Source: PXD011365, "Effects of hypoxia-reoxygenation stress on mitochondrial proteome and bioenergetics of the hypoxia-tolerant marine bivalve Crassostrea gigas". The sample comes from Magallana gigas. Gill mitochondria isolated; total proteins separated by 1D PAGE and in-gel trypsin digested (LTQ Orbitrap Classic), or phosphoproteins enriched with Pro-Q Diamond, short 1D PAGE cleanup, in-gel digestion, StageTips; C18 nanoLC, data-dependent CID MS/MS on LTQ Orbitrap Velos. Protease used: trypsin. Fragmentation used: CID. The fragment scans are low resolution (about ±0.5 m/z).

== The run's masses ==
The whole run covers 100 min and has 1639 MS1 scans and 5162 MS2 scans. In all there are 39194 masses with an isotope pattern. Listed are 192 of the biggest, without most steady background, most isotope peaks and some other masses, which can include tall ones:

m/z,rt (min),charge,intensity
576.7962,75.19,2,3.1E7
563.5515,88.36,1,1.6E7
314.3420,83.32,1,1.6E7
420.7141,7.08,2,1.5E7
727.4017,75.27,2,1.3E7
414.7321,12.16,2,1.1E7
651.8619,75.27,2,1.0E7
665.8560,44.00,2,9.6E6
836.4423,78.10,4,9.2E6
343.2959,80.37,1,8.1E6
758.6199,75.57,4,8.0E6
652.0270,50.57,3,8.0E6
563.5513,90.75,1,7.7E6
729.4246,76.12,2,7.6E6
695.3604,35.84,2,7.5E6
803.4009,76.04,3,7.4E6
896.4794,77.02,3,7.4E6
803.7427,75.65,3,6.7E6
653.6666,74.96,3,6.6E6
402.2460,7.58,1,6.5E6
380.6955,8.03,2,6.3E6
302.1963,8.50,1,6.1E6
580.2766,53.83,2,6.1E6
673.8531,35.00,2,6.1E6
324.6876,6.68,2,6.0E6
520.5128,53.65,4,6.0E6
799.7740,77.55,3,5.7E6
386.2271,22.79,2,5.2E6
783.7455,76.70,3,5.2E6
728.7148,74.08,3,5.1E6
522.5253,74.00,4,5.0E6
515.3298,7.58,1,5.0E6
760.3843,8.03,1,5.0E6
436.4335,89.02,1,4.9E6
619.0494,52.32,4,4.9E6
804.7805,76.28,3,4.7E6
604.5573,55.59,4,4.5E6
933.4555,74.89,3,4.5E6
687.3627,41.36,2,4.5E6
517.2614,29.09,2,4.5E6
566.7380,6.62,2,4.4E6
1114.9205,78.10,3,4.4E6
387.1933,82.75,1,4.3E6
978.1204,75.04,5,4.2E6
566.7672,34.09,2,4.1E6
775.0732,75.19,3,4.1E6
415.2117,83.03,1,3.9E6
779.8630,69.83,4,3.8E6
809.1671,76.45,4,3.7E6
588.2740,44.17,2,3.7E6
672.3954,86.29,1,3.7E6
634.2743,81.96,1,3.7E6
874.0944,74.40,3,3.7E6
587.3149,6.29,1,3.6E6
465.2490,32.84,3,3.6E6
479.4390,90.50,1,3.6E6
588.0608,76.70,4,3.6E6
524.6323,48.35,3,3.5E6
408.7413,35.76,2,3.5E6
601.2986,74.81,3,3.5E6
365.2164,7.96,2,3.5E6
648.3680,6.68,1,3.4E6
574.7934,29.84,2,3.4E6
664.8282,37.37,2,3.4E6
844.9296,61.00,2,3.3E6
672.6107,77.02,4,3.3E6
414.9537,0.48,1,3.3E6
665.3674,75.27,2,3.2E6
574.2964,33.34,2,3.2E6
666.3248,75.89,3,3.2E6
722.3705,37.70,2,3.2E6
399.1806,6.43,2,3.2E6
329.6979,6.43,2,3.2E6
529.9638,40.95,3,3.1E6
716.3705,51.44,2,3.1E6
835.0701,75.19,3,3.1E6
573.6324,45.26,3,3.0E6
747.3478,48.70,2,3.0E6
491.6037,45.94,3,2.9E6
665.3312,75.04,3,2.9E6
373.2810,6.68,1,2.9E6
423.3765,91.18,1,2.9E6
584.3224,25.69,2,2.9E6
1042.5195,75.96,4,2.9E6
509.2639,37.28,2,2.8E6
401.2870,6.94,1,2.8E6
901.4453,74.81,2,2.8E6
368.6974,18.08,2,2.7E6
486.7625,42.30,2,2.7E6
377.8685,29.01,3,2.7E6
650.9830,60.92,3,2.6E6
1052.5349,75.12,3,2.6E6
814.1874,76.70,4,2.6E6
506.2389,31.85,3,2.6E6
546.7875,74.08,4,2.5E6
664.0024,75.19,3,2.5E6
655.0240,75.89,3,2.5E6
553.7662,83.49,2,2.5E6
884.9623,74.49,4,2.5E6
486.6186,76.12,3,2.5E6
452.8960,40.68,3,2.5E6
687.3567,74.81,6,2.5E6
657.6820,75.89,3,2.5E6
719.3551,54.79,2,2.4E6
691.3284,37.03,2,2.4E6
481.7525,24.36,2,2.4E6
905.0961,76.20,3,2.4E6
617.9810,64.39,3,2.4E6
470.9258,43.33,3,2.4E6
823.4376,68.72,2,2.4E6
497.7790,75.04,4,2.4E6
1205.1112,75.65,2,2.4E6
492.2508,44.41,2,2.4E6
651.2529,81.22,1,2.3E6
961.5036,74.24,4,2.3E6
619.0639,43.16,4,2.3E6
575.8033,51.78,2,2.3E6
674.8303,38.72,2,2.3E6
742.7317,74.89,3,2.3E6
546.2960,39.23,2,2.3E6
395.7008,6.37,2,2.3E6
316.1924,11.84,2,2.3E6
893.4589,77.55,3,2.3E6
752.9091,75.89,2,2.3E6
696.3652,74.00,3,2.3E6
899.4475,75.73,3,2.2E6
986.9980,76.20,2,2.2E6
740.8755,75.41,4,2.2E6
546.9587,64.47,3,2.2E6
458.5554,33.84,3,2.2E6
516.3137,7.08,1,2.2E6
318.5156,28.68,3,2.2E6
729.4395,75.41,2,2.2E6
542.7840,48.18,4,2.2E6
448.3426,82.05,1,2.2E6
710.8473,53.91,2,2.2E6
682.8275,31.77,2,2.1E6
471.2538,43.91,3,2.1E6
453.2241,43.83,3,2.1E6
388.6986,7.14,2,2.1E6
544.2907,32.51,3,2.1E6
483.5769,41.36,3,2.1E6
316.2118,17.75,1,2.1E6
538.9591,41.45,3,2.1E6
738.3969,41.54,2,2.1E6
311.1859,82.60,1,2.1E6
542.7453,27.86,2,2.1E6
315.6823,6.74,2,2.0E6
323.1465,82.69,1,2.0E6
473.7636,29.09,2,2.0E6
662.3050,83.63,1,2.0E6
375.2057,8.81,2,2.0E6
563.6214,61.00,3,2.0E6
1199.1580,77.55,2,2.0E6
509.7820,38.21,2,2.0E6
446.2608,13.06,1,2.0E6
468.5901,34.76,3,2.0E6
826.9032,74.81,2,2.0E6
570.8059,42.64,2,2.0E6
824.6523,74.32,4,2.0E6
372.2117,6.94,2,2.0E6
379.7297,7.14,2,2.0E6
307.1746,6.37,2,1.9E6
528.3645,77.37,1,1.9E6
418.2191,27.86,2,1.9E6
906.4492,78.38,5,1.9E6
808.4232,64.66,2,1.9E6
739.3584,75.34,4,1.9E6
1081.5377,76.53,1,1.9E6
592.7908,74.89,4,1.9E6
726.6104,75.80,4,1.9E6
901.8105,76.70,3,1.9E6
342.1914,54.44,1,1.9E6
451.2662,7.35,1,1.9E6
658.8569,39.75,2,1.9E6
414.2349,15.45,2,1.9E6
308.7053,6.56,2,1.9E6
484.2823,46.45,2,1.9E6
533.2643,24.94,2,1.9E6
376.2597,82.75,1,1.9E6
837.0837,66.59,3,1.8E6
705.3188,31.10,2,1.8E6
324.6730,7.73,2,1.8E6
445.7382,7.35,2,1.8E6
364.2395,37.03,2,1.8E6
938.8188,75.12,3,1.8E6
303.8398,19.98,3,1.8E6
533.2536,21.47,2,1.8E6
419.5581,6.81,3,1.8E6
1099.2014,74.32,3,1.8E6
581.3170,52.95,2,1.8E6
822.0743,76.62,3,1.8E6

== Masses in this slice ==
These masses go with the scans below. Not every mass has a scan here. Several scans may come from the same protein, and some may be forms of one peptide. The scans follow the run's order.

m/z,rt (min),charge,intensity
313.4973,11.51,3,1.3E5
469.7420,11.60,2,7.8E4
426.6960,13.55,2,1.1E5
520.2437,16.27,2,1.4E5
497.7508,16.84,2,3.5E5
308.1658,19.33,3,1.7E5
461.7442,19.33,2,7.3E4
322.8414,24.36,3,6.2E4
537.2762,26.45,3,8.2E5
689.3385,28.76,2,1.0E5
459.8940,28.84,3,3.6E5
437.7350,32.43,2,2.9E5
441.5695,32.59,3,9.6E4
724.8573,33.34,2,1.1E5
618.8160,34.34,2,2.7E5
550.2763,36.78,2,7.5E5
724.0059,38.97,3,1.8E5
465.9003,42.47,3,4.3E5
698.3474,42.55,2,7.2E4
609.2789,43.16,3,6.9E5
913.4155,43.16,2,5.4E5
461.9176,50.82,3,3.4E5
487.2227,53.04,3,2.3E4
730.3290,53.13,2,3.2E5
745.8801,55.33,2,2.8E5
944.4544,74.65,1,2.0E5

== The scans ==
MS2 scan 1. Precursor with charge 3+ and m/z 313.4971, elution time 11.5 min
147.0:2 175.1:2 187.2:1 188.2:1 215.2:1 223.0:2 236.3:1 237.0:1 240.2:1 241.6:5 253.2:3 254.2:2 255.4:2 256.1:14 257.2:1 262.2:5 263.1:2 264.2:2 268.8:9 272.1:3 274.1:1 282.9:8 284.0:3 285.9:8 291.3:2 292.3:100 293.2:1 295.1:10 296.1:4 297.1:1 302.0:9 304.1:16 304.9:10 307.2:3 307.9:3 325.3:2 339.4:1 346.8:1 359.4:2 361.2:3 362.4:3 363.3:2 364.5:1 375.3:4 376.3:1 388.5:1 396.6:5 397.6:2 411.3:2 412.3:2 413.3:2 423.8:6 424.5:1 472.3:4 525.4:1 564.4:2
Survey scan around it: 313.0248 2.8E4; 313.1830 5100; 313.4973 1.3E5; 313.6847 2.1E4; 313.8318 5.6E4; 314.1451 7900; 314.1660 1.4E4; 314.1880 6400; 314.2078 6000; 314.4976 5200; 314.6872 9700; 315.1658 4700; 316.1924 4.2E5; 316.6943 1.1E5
Matched peaks:
mz,ion
262.2,y2
375.3,y3
304.1,b2
282.9,b4++
376.3,y3 13C
Ranked matches:
#1 M(+15.99)RPYIDK	85%

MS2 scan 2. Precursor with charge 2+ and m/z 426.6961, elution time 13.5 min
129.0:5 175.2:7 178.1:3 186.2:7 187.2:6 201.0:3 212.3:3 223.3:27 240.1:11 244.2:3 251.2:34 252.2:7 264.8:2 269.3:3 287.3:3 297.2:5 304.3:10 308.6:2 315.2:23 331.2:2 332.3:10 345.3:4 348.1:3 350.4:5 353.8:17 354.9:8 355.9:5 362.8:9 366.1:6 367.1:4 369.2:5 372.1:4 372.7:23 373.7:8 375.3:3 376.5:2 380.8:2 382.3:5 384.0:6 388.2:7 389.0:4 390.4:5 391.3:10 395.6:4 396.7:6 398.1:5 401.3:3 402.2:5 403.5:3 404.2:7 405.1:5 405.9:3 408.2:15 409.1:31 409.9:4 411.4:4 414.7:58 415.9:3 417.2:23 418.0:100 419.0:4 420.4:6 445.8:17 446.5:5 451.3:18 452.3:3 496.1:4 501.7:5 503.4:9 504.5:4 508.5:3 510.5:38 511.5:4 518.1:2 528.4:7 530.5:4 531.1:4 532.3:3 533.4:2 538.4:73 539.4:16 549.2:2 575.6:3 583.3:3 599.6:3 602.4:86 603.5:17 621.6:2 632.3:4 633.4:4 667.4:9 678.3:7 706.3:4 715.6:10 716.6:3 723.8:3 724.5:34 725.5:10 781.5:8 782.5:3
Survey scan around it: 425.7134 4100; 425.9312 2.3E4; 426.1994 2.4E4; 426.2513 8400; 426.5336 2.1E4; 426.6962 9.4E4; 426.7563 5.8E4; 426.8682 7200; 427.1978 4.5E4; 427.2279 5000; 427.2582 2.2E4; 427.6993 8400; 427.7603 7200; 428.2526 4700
Matched peaks:
mz,ion
175.2,y1
304.3,y2
451.3,y3
538.4,y4
667.4,y5
724.5,y6
362.8,y6++
781.5,y7
391.3,y7++
129.0,b2
186.2,b3
315.2,b4
402.2,b5
549.2,b6
678.3,b7
706.3,y6-H2O
353.8,y6-H2O++
297.2,b4-H2O
418.0,parent-H2O++
452.3,y3 13C
539.4,y4 13C
725.5,y6 13C
782.5,y7 13C
Ranked matches:
#1 AGGESFER	99%

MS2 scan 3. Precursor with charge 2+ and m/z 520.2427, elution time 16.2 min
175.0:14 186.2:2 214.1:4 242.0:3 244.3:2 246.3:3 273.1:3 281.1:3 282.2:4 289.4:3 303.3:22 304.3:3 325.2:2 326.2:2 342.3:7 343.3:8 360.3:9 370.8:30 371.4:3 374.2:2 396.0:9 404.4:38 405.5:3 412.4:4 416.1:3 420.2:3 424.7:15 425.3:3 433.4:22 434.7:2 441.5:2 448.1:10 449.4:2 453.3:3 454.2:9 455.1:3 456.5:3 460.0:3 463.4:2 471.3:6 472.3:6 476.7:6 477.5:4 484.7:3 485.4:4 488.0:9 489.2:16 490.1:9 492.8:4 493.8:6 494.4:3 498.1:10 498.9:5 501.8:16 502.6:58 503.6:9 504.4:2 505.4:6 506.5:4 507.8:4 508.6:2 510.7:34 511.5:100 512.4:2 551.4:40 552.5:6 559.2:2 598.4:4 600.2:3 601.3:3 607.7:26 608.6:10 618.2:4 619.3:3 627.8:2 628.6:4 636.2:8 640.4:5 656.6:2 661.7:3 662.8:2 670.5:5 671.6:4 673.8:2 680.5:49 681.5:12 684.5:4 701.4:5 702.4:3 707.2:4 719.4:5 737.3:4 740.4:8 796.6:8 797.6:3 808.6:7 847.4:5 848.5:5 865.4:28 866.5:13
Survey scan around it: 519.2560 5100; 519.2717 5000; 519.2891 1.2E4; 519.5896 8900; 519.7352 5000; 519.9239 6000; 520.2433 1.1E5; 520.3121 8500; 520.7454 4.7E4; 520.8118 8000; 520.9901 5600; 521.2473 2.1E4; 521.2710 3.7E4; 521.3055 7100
Matched peaks:
mz,ion
246.3,y2
303.3,y3
404.4,y4
551.4,y5
680.5,y6
433.4,y8++
360.3,b4
489.2,b5
636.2,b6
737.3,b7
214.1,b3-H2O
342.3,b4-H2O
343.3,b4-NH3
471.3,b5-H2O
472.3,b5-NH3
719.4,b7-H2O
175.0,b2 or y1
865.4,y8 or b9
511.5,parent-H2O++
405.5,y4 13C
552.5,y5 13C
681.5,y6 13C
Ranked matches:
#1 SSGQEFTGAR	99%

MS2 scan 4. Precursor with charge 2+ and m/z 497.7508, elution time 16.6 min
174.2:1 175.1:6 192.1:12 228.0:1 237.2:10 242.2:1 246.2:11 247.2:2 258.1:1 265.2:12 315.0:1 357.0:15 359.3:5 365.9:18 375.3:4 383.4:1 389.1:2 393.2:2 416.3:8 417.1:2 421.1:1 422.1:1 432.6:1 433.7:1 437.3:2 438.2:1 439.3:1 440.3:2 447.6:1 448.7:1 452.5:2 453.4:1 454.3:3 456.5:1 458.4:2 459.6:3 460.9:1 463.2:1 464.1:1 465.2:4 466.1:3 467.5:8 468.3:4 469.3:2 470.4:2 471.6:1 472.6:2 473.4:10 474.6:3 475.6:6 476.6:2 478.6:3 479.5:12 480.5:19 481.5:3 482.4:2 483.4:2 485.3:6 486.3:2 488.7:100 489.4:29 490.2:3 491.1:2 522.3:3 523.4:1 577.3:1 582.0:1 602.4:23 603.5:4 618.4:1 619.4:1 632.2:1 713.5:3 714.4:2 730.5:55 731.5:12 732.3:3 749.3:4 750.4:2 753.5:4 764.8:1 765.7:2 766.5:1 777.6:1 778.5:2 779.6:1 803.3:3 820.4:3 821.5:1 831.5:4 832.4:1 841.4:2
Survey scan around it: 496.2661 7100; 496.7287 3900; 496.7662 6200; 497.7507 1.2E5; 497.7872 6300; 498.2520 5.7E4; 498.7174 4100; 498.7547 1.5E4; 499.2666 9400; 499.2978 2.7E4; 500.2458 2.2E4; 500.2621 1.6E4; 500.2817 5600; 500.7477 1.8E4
Matched peaks:
mz,ion
175.1,y1
246.2,y2
359.3,y3
473.4,y4
602.4,y5
730.5,y6
365.9,y6++
831.5,y7
416.3,y7++
265.2,b2
522.3,b4
749.3,b6
820.4,b7
713.5,y6-NH3
357.0,y6-H2O++
375.3,b3-H2O
237.2,a2
488.7,parent-H2O++
523.4,b4 13C
603.5,y5 13C
714.4,y6-NH3 13C
731.5,y6 13C
750.4,b6 13C
821.5,b7 13C
832.4,y7 13C
Ranked matches:
#1 YTQENIAR	99%

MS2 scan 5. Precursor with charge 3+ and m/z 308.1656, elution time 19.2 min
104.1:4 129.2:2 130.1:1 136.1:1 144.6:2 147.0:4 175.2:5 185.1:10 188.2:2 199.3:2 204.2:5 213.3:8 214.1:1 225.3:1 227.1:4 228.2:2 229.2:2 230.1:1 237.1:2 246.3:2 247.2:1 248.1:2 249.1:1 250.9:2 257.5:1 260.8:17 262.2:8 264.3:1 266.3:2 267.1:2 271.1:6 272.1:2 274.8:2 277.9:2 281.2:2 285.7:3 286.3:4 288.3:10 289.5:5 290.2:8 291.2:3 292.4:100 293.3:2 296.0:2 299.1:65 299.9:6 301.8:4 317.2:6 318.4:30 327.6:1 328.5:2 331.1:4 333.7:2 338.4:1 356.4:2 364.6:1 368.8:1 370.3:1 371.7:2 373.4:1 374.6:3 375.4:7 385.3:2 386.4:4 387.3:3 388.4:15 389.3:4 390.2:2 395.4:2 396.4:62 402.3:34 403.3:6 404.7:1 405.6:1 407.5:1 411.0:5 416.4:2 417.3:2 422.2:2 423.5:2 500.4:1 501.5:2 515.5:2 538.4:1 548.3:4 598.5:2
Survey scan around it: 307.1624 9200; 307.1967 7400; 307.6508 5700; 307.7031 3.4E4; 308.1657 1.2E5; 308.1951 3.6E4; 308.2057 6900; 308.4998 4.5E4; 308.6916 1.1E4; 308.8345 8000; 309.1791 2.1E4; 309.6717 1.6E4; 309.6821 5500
Relative to scan 1, this peptide measures about 15.99 Da lighter. Shared peaks include scan 1's y2 and y3. Moved by the same mass: that scan's b2 to 288.3.
Matched peaks:
mz,ion
262.2,y2
375.4,y3
318.4,y5++
396.4,y6++
288.3,b2
548.3,b4
260.8,y4-H2O++
Ranked matches:
#1 MRPYIDK	99%

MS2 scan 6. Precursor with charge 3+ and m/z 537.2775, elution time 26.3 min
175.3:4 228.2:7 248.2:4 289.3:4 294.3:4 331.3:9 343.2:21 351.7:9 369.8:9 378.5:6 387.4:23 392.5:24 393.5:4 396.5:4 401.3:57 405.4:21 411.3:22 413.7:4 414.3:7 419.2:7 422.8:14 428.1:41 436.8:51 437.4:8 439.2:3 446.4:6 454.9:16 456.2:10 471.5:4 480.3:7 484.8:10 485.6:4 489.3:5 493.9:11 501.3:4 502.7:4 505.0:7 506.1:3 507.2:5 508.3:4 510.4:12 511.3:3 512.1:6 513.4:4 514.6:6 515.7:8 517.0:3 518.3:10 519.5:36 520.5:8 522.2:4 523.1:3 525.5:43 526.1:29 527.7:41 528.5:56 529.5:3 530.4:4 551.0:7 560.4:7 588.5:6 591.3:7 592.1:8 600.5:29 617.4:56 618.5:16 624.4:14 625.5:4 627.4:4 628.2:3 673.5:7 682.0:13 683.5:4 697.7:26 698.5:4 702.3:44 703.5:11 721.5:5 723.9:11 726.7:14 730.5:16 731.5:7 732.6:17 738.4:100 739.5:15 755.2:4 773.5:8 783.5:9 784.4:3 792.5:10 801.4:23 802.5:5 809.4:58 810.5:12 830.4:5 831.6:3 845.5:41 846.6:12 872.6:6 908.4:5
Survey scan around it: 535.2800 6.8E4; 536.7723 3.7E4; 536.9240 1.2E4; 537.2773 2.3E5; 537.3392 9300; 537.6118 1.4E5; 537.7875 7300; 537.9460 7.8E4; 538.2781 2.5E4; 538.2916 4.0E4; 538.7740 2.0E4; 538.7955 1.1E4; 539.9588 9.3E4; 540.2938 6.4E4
Matched peaks:
mz,ion
248.2,y2
411.3,y3
510.4,y4
624.4,y5
738.4,y6
369.8,y6++
809.4,y7
405.4,y7++
908.4,y8
454.9,y8++
726.7,y13++
489.3,b5
702.3,b7
351.7,b7++
801.4,b8
401.3,b8++
436.8,b9++
493.9,b10++
600.5,b12++
682.0,b13++
732.6,b14++
484.8,b10-H2O++ or y13+++
511.3,y4 13C
625.5,y5 13C
703.5,b7 13C
739.5,y6 13C
802.5,b8 13C
810.5,y7 13C
Ranked matches:
#1 TGSKDVNVANNVYTK	99%

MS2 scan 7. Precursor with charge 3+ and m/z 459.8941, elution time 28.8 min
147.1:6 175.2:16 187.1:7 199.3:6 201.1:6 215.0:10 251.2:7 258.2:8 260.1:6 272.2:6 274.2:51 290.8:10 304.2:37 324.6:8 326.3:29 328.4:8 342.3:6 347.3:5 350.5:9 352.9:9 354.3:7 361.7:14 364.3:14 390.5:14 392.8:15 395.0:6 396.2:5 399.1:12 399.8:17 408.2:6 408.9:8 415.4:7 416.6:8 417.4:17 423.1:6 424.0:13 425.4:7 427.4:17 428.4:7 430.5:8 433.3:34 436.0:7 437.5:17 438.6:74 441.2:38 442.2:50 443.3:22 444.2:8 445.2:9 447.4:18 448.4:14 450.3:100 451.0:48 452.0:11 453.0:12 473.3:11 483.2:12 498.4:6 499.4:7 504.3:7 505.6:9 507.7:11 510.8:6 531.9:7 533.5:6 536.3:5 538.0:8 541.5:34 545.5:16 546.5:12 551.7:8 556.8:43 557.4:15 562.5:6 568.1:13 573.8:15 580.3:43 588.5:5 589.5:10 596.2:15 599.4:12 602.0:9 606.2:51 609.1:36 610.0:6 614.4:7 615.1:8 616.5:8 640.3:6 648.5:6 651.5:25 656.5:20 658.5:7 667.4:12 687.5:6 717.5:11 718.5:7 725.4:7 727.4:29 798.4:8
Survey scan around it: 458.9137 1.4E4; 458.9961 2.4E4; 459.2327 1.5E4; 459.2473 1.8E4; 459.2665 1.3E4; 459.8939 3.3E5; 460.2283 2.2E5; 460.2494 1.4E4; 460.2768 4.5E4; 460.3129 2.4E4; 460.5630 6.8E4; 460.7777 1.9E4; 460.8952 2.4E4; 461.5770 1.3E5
Matched peaks:
mz,ion
175.2,y1
304.2,y2
433.3,y3
580.3,y4
651.5,y5
326.3,y5++
361.7,y6++
390.5,y7++
504.3,y9++
599.4,b5
656.5,b6
727.4,b7
364.3,b7++
798.4,b8
399.8,b8++
473.3,b9++
538.0,b10++
354.3,b3-NH3
Ranked matches:
#1 KIEDLGAAM(+15.99)EER	99%

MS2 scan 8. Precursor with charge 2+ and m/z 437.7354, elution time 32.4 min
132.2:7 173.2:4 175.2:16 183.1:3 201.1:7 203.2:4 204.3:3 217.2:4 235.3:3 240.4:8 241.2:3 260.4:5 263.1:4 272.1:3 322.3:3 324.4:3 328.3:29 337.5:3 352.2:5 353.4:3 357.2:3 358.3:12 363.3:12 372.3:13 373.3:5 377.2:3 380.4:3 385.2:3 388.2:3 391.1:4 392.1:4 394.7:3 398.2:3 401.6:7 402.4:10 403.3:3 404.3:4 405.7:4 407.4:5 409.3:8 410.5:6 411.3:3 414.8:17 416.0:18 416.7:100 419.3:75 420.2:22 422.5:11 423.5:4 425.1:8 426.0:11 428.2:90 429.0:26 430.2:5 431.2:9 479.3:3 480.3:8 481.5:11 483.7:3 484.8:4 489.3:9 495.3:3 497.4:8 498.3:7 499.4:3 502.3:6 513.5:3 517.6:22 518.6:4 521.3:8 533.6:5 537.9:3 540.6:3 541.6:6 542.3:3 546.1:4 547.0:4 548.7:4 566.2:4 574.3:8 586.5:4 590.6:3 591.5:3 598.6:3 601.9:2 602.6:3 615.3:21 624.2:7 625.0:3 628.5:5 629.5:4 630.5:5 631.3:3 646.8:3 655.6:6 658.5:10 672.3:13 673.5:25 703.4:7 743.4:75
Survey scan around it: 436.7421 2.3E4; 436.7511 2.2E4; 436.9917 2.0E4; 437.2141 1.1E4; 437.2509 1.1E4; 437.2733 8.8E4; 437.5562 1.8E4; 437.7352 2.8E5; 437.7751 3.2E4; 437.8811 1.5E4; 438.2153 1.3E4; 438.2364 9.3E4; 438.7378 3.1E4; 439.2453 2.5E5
Matched peaks:
mz,ion
132.2,y1
203.2,y2
658.5,y6
217.2,b2
615.3,b5
672.3,b6
743.4,b7
372.3,b7++
429.0,parent-H2O++
Ranked matches:
#1 SERELGAL	99%

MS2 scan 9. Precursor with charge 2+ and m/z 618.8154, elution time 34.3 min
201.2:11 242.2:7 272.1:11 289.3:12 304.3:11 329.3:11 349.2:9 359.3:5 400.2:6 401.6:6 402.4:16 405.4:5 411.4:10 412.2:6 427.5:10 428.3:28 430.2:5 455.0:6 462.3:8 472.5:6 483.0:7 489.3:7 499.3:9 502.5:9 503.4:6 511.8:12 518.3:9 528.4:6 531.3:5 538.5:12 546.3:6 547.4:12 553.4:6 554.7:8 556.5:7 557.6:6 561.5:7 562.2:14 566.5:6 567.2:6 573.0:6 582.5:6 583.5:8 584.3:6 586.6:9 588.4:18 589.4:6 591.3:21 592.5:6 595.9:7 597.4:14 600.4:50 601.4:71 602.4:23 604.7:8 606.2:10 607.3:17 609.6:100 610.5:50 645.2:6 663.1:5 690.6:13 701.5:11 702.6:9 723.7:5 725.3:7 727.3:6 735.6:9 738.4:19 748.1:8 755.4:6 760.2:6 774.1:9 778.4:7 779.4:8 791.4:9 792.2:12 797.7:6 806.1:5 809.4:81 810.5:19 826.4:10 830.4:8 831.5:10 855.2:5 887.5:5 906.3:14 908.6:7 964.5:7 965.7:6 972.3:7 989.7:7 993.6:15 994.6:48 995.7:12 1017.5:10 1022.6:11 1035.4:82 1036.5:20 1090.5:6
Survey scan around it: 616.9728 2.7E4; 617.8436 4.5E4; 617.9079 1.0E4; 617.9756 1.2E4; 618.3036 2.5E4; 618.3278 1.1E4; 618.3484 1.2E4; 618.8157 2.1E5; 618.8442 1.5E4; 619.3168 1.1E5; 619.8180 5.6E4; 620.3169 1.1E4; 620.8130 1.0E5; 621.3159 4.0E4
Relative to scan 6, this peptide measures about 373.19 Da lighter. The peaks in common include that scan's y3, y6, y7 and y8. Moved by the same mass: that scan's b7 to 329.3 (b3 here), b8 to 428.3 (b4 here).
Matched peaks:
mz,ion
411.4,y3
738.4,y6
809.4,y7
908.6,y8
1022.6,y9
511.8,y9++
329.3,b3
428.3,b4
499.3,b5
727.3,b7
826.4,b8
1090.5,b10
607.3,y5-NH3
791.4,y7-H2O
400.2,a4
609.6,parent-H2O++
810.5,y7 13C
Ranked matches:
#1 DVNVANNVYTK	99%

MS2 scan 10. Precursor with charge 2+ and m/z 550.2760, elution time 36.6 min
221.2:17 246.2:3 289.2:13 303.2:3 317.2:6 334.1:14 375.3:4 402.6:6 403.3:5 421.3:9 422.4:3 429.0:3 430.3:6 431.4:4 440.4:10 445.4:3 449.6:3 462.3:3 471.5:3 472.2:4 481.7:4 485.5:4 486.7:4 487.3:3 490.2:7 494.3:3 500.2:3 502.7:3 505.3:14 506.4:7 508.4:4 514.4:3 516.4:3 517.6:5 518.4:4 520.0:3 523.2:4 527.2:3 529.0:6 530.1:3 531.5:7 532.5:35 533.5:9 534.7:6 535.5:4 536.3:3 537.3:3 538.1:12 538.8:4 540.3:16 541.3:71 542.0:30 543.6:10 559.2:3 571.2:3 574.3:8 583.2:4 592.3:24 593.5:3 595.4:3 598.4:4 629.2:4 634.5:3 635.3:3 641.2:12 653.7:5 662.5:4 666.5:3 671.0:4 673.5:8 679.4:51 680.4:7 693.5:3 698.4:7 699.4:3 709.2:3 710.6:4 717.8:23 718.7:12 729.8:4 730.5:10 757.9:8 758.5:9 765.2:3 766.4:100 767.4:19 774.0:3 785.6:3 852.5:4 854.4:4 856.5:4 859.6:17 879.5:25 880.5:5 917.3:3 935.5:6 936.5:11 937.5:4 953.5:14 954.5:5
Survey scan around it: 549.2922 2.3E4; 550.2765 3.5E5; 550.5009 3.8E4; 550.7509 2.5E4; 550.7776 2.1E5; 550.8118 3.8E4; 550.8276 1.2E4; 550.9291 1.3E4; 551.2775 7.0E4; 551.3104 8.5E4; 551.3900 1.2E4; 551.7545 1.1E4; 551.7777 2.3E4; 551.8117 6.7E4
Matched peaks:
mz,ion
246.2,y2
317.2,y3
505.3,y5
592.3,y6
679.4,y7
766.4,y8
879.5,y9
440.4,y9++
936.5,y10
221.2,b2
334.1,b3
421.3,b4
595.4,b6
854.4,b9
953.5,b10
430.3,y4-H2O
574.3,y6-H2O
403.3,b4-H2O
490.2,b5-H2O
935.5,b10-H2O
541.3,parent-H2O++
422.4,b4 13C
593.5,y6 13C
680.4,y7 13C
767.4,y8 13C
880.5,y9 13C
937.5,y10 13C
954.5,b10 13C
Ranked matches:
#1 YGLSSSGMAVK	99%

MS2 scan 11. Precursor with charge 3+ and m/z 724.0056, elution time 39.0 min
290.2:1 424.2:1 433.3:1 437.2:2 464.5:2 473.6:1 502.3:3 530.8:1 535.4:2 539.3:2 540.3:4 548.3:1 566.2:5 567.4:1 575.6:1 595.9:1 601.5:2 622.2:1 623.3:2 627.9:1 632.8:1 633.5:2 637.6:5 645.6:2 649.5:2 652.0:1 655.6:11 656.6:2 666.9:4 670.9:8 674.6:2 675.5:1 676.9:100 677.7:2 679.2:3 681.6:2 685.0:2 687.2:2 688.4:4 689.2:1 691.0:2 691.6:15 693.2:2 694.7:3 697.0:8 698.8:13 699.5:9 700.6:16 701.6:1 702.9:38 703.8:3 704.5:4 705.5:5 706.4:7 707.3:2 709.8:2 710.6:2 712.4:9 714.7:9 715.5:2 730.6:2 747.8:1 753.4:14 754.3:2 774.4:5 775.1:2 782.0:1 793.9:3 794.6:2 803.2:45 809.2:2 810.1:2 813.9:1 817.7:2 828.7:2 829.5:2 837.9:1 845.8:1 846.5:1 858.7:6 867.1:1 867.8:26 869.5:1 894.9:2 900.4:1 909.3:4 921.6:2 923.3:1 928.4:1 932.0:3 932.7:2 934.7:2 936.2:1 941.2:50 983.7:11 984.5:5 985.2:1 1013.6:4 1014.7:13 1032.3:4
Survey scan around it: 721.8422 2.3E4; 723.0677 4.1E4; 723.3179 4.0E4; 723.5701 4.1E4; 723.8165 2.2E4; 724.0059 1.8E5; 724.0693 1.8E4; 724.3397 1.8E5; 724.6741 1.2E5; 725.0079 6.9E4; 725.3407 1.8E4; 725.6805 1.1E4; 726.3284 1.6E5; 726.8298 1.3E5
Matched peaks:
mz,ion
704.5,y6
774.4,y14++
803.2,y15++
867.8,y16++
941.2,y17++
1014.7,y18++
676.9,y18+++
700.6,y19+++
566.2,b5
670.9,y18-H2O+++
567.4,b5 13C
Ranked matches:
#1 AAM(+15.99)M(+15.99)EGSGTLEDQLEATKQK	99%

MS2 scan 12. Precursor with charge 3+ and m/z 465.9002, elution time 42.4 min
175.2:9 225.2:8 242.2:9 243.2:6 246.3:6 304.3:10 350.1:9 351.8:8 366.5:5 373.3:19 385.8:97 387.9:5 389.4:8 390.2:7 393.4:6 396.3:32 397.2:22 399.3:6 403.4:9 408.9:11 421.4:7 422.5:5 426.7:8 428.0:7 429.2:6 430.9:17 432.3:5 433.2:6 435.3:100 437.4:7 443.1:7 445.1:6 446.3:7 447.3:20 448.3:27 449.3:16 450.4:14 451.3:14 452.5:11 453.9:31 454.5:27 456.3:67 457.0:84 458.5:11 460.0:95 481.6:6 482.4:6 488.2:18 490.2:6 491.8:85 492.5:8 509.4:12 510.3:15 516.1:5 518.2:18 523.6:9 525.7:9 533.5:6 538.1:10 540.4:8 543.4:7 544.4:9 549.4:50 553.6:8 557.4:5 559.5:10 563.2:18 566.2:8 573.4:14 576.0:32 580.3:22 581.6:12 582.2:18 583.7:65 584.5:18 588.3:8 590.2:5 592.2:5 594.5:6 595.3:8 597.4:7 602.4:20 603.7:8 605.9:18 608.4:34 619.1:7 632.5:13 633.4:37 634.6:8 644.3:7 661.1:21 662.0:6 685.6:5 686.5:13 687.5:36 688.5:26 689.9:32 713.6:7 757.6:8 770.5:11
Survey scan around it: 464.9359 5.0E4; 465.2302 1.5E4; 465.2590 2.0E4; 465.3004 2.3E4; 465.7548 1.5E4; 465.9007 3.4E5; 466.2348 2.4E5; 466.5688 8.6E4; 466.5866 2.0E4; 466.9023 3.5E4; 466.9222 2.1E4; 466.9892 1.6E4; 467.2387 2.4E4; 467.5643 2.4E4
Matched peaks:
mz,ion
175.2,y1
304.3,y2
403.4,y3
518.2,y4
633.4,y5
770.5,y6
385.8,y6++
435.3,y7++
491.8,y8++
549.4,y9++
605.9,y10++
460.0,parent-H2O+++
Ranked matches:
#1 QGIDLVHDDVER	99%

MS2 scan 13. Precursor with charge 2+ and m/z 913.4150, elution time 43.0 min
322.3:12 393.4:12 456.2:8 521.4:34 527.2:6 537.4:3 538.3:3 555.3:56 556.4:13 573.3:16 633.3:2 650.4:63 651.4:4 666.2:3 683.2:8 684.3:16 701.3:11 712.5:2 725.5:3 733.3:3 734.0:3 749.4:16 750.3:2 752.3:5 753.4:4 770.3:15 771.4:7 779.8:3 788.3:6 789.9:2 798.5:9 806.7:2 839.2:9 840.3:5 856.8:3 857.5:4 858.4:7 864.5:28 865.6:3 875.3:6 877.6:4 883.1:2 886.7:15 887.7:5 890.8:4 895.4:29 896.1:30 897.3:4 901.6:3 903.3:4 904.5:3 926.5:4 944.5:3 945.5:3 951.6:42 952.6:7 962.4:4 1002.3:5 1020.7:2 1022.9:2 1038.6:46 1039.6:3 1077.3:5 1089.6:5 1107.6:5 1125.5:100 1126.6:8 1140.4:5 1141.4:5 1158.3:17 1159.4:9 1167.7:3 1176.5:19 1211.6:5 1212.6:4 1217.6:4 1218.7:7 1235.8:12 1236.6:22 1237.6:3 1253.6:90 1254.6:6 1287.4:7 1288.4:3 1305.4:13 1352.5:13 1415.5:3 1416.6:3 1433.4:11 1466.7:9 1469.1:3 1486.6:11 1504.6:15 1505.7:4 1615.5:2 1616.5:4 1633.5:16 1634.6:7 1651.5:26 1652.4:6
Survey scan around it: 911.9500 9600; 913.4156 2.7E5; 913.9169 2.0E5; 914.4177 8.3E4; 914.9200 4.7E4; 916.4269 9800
Matched peaks:
mz,ion
322.3,y2
393.4,y3
521.4,y4
650.4,y5
749.4,y6
864.5,y7
951.6,y8
1038.6,y9
1125.5,y10
1253.6,y11
1352.5,y12
1466.7,y13
798.5,y14++
573.3,b5
701.3,b6
788.3,b7
875.3,b8
962.4,b9
1077.3,b10
1176.5,b11
1305.4,b12
1433.4,b13
1504.6,b14
1651.5,b15
633.3,y5-NH3
1107.6,y10-H2O
1236.6,y11-NH3
456.2,b4-H2O
555.3,b5-H2O
683.2,b6-H2O
684.3,b6-NH3
770.3,b7-H2O
857.5,b8-H2O
858.4,b8-NH3
944.5,b9-H2O
945.5,b9-NH3
1158.3,b11-H2O
1415.5,b13-H2O
1486.6,b14-H2O
651.4,y5 13C
750.3,y6 13C
865.6,y7 13C
952.6,y8 13C
1039.6,y9 13C
1126.6,y10 13C
1159.4,b11-H2O 13C
1237.6,y11-NH3 13C
1254.6,y11 13C
1505.7,b14 13C
1652.4,b15 13C
Ranked matches:
#1 ETENVQSSSDVEQAFR	99%

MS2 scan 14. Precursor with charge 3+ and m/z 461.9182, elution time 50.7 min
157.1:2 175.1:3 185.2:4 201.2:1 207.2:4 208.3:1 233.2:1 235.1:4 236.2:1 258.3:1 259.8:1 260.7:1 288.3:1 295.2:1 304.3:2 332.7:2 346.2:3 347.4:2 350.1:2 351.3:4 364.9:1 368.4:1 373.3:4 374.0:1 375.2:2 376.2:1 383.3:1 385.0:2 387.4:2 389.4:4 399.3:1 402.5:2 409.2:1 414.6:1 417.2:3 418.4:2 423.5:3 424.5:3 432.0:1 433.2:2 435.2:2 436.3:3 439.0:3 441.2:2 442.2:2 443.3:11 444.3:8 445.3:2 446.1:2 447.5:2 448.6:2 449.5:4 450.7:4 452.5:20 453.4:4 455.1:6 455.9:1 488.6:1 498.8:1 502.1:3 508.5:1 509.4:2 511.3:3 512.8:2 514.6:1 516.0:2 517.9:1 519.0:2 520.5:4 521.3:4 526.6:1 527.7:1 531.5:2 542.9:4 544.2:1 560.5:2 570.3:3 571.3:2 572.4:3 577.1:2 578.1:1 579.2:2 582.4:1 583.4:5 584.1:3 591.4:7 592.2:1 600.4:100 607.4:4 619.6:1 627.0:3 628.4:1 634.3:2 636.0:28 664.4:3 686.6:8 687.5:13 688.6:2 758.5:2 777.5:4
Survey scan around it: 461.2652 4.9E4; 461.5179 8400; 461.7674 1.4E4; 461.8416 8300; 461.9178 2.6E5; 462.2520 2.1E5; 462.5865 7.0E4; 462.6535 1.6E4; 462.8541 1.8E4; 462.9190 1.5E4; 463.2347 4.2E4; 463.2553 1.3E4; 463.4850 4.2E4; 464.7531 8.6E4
Matched peaks:
mz,ion
389.4,b3
Ranked matches:
#1 MEKMDTKFLLK	55%

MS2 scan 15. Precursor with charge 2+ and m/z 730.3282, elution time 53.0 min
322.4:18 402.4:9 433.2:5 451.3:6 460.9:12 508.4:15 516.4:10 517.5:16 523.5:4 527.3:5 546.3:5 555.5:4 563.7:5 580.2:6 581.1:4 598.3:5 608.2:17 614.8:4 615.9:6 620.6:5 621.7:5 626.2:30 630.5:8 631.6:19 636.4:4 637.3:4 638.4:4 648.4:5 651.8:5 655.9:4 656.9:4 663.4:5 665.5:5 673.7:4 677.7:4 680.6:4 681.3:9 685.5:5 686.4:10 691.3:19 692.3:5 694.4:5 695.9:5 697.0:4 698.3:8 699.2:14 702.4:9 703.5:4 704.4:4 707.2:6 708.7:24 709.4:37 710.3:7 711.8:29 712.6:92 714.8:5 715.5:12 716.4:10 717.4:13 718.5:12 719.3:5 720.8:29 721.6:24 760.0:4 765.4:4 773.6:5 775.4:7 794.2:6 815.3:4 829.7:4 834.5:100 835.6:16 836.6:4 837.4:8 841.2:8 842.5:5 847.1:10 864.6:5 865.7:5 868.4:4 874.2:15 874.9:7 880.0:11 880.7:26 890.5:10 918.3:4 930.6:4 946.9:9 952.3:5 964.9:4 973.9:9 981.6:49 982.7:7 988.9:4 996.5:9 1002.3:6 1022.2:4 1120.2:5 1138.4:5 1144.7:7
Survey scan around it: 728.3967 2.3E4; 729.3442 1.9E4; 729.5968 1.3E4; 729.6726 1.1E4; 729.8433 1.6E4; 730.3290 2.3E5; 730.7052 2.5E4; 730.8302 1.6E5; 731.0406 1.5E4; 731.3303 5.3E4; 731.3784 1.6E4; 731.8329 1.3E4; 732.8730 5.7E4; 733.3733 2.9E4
Matched peaks:
mz,ion
322.4,y2
508.4,y4
636.4,y5
834.5,y7
981.6,y8
1144.7,y9
626.2,b5
709.4,b6-H2O
598.3,a5
710.3,b6-H2O 13C
835.6,y7 13C
982.7,y8 13C
Ranked matches:
#1 EADYFTPQGEFR	99%

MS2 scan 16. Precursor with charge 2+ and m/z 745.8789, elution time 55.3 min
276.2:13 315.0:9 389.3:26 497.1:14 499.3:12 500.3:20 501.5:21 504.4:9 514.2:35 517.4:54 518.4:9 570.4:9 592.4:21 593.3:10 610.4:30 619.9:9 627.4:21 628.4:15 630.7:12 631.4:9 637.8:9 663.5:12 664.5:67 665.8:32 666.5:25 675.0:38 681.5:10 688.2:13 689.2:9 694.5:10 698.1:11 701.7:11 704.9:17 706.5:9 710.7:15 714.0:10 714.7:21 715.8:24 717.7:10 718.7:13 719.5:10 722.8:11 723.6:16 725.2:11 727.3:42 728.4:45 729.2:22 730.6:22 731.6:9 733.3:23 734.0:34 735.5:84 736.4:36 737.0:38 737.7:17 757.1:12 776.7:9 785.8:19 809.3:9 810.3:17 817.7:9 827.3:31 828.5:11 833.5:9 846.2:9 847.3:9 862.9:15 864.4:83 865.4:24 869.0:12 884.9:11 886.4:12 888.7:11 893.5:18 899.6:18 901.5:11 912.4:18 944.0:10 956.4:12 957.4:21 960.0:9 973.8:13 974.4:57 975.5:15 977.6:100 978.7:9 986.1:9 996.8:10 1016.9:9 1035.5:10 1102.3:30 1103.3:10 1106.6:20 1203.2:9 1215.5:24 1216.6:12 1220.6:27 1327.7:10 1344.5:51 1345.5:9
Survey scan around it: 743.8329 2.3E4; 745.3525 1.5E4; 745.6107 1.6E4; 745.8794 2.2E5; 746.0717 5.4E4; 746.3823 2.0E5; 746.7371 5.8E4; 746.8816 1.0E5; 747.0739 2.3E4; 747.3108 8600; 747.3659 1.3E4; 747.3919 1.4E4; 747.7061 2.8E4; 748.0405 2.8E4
Matched peaks:
mz,ion
276.2,y2
389.3,y3
517.4,y4
664.5,y5
735.5,y6
864.4,y7
977.6,y8
1106.6,y9
1220.6,y10
675.0,y11++
514.2,b5
627.4,b6
827.3,b8
974.4,b9
1102.3,b10
1215.5,b11
1344.5,b12
499.3,y4-H2O
497.1,b5-NH3
809.3,b8-H2O
956.4,b9-H2O
957.4,b9-NH3
737.0,parent-H2O++
518.4,y4 13C
736.4,y6 13C
865.4,y7 13C
975.5,b9 13C
978.7,y8 13C
1103.3,b10 13C
1216.6,b11 13C
1345.5,b12 13C
Ranked matches:
#1 AAQNELEAFQLEK	99%

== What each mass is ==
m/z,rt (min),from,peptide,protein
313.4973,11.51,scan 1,M(+15.99)RPYIDK,Spectrin alpha chain (K1R401)
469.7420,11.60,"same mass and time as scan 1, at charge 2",M(+15.99)RPYIDK,Spectrin alpha chain (K1R401)
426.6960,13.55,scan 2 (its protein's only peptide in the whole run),AGGESFER,Basement membrane-specific heparan sulfate proteoglycan core protein (K1R6E6) (rests on one peptide)
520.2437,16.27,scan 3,SSGQEFTGAR,Cilia-and flagella-associated protein 44 (A0A8W8KXQ6)
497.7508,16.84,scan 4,YTQENIAR,Tektin (A0A8W8N7D1)
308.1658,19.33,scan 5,MRPYIDK,Spectrin alpha chain (K1R401)
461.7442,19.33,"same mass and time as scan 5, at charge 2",MRPYIDK,Spectrin alpha chain (K1R401)
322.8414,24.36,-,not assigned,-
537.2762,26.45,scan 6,TGSKDVNVANNVYTK,Integrin alpha second immunoglobulin-like domain-containing protein (A0A8W8M8W7)
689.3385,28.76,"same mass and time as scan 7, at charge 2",KIEDLGAAM(+15.99)EER,Spectrin alpha chain (K1R401)
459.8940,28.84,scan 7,KIEDLGAAM(+15.99)EER,Spectrin alpha chain (K1R401)
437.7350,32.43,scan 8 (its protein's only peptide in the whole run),SERELGAL,G-protein coupled receptors family 3 profile domain-containing protein (A0A8W8K3N8) (rests on one peptide)
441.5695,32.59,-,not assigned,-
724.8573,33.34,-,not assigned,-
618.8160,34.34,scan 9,DVNVANNVYTK,Integrin alpha second immunoglobulin-like domain-containing protein (A0A8W8M8W7)
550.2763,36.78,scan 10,YGLSSSGMAVK,Integrin alpha second immunoglobulin-like domain-containing protein (A0A8W8M8W7)
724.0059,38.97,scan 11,AAM(+15.99)M(+15.99)EGSGTLEDQLEATKQK,Spectrin alpha chain (K1R401)
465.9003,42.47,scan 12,QGIDLVHDDVER,Tektin (A0A8W8N7D1)
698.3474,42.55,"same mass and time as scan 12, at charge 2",QGIDLVHDDVER,Tektin (A0A8W8N7D1)
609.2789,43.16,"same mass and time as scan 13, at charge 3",ETENVQSSSDVEQAFR,Spectrin alpha chain (K1R401)
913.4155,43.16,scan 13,ETENVQSSSDVEQAFR,Spectrin alpha chain (K1R401)
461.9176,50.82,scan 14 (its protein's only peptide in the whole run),MEKMDTKFLLK (uncertain),"TMC domain-containing protein (A0A8W8M7C7), if the peptide is right (rests on one peptide)"
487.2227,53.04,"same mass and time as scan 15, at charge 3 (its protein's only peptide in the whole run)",EADYFTPQGEFR,dolichyl-diphosphooligosaccharide--protein glycotransferase (K1PH13) (rests on one peptide)
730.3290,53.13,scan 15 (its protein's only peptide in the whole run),EADYFTPQGEFR,dolichyl-diphosphooligosaccharide--protein glycotransferase (K1PH13) (rests on one peptide)
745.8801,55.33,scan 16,AAQNELEAFQLEK,Cilia-and flagella-associated protein 44 (A0A8W8KXQ6)
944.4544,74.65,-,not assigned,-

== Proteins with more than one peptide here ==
- Scans 1, 5, 7, 11 and 13: 4 peptides of Spectrin alpha chain (CGI_10025721, K1R401, Magallana gigas). These scans cover residues 2235-2254, 2267-2278, 2402-2417 and 2448-2454 of its 2475 residues.
- Scans 3 and 16: 2 peptides of Cilia-and flagella-associated protein 44 (A0A8W8KXQ6, Magallana gigas). These scans cover residues 133-145 and 327-336 of its 394 residues.
- Scans 4 and 12: 2 peptides of Tektin (A0A8W8N7D1, Magallana gigas). These scans cover residues 225-236 and 322-329 of its 514 residues.
- Scans 6, 9 and 10: 3 peptides of Integrin alpha second immunoglobulin-like domain-containing protein (A0A8W8M8W7, Magallana gigas). These scans cover residues 180-190 and 748-762 of its 1121 residues.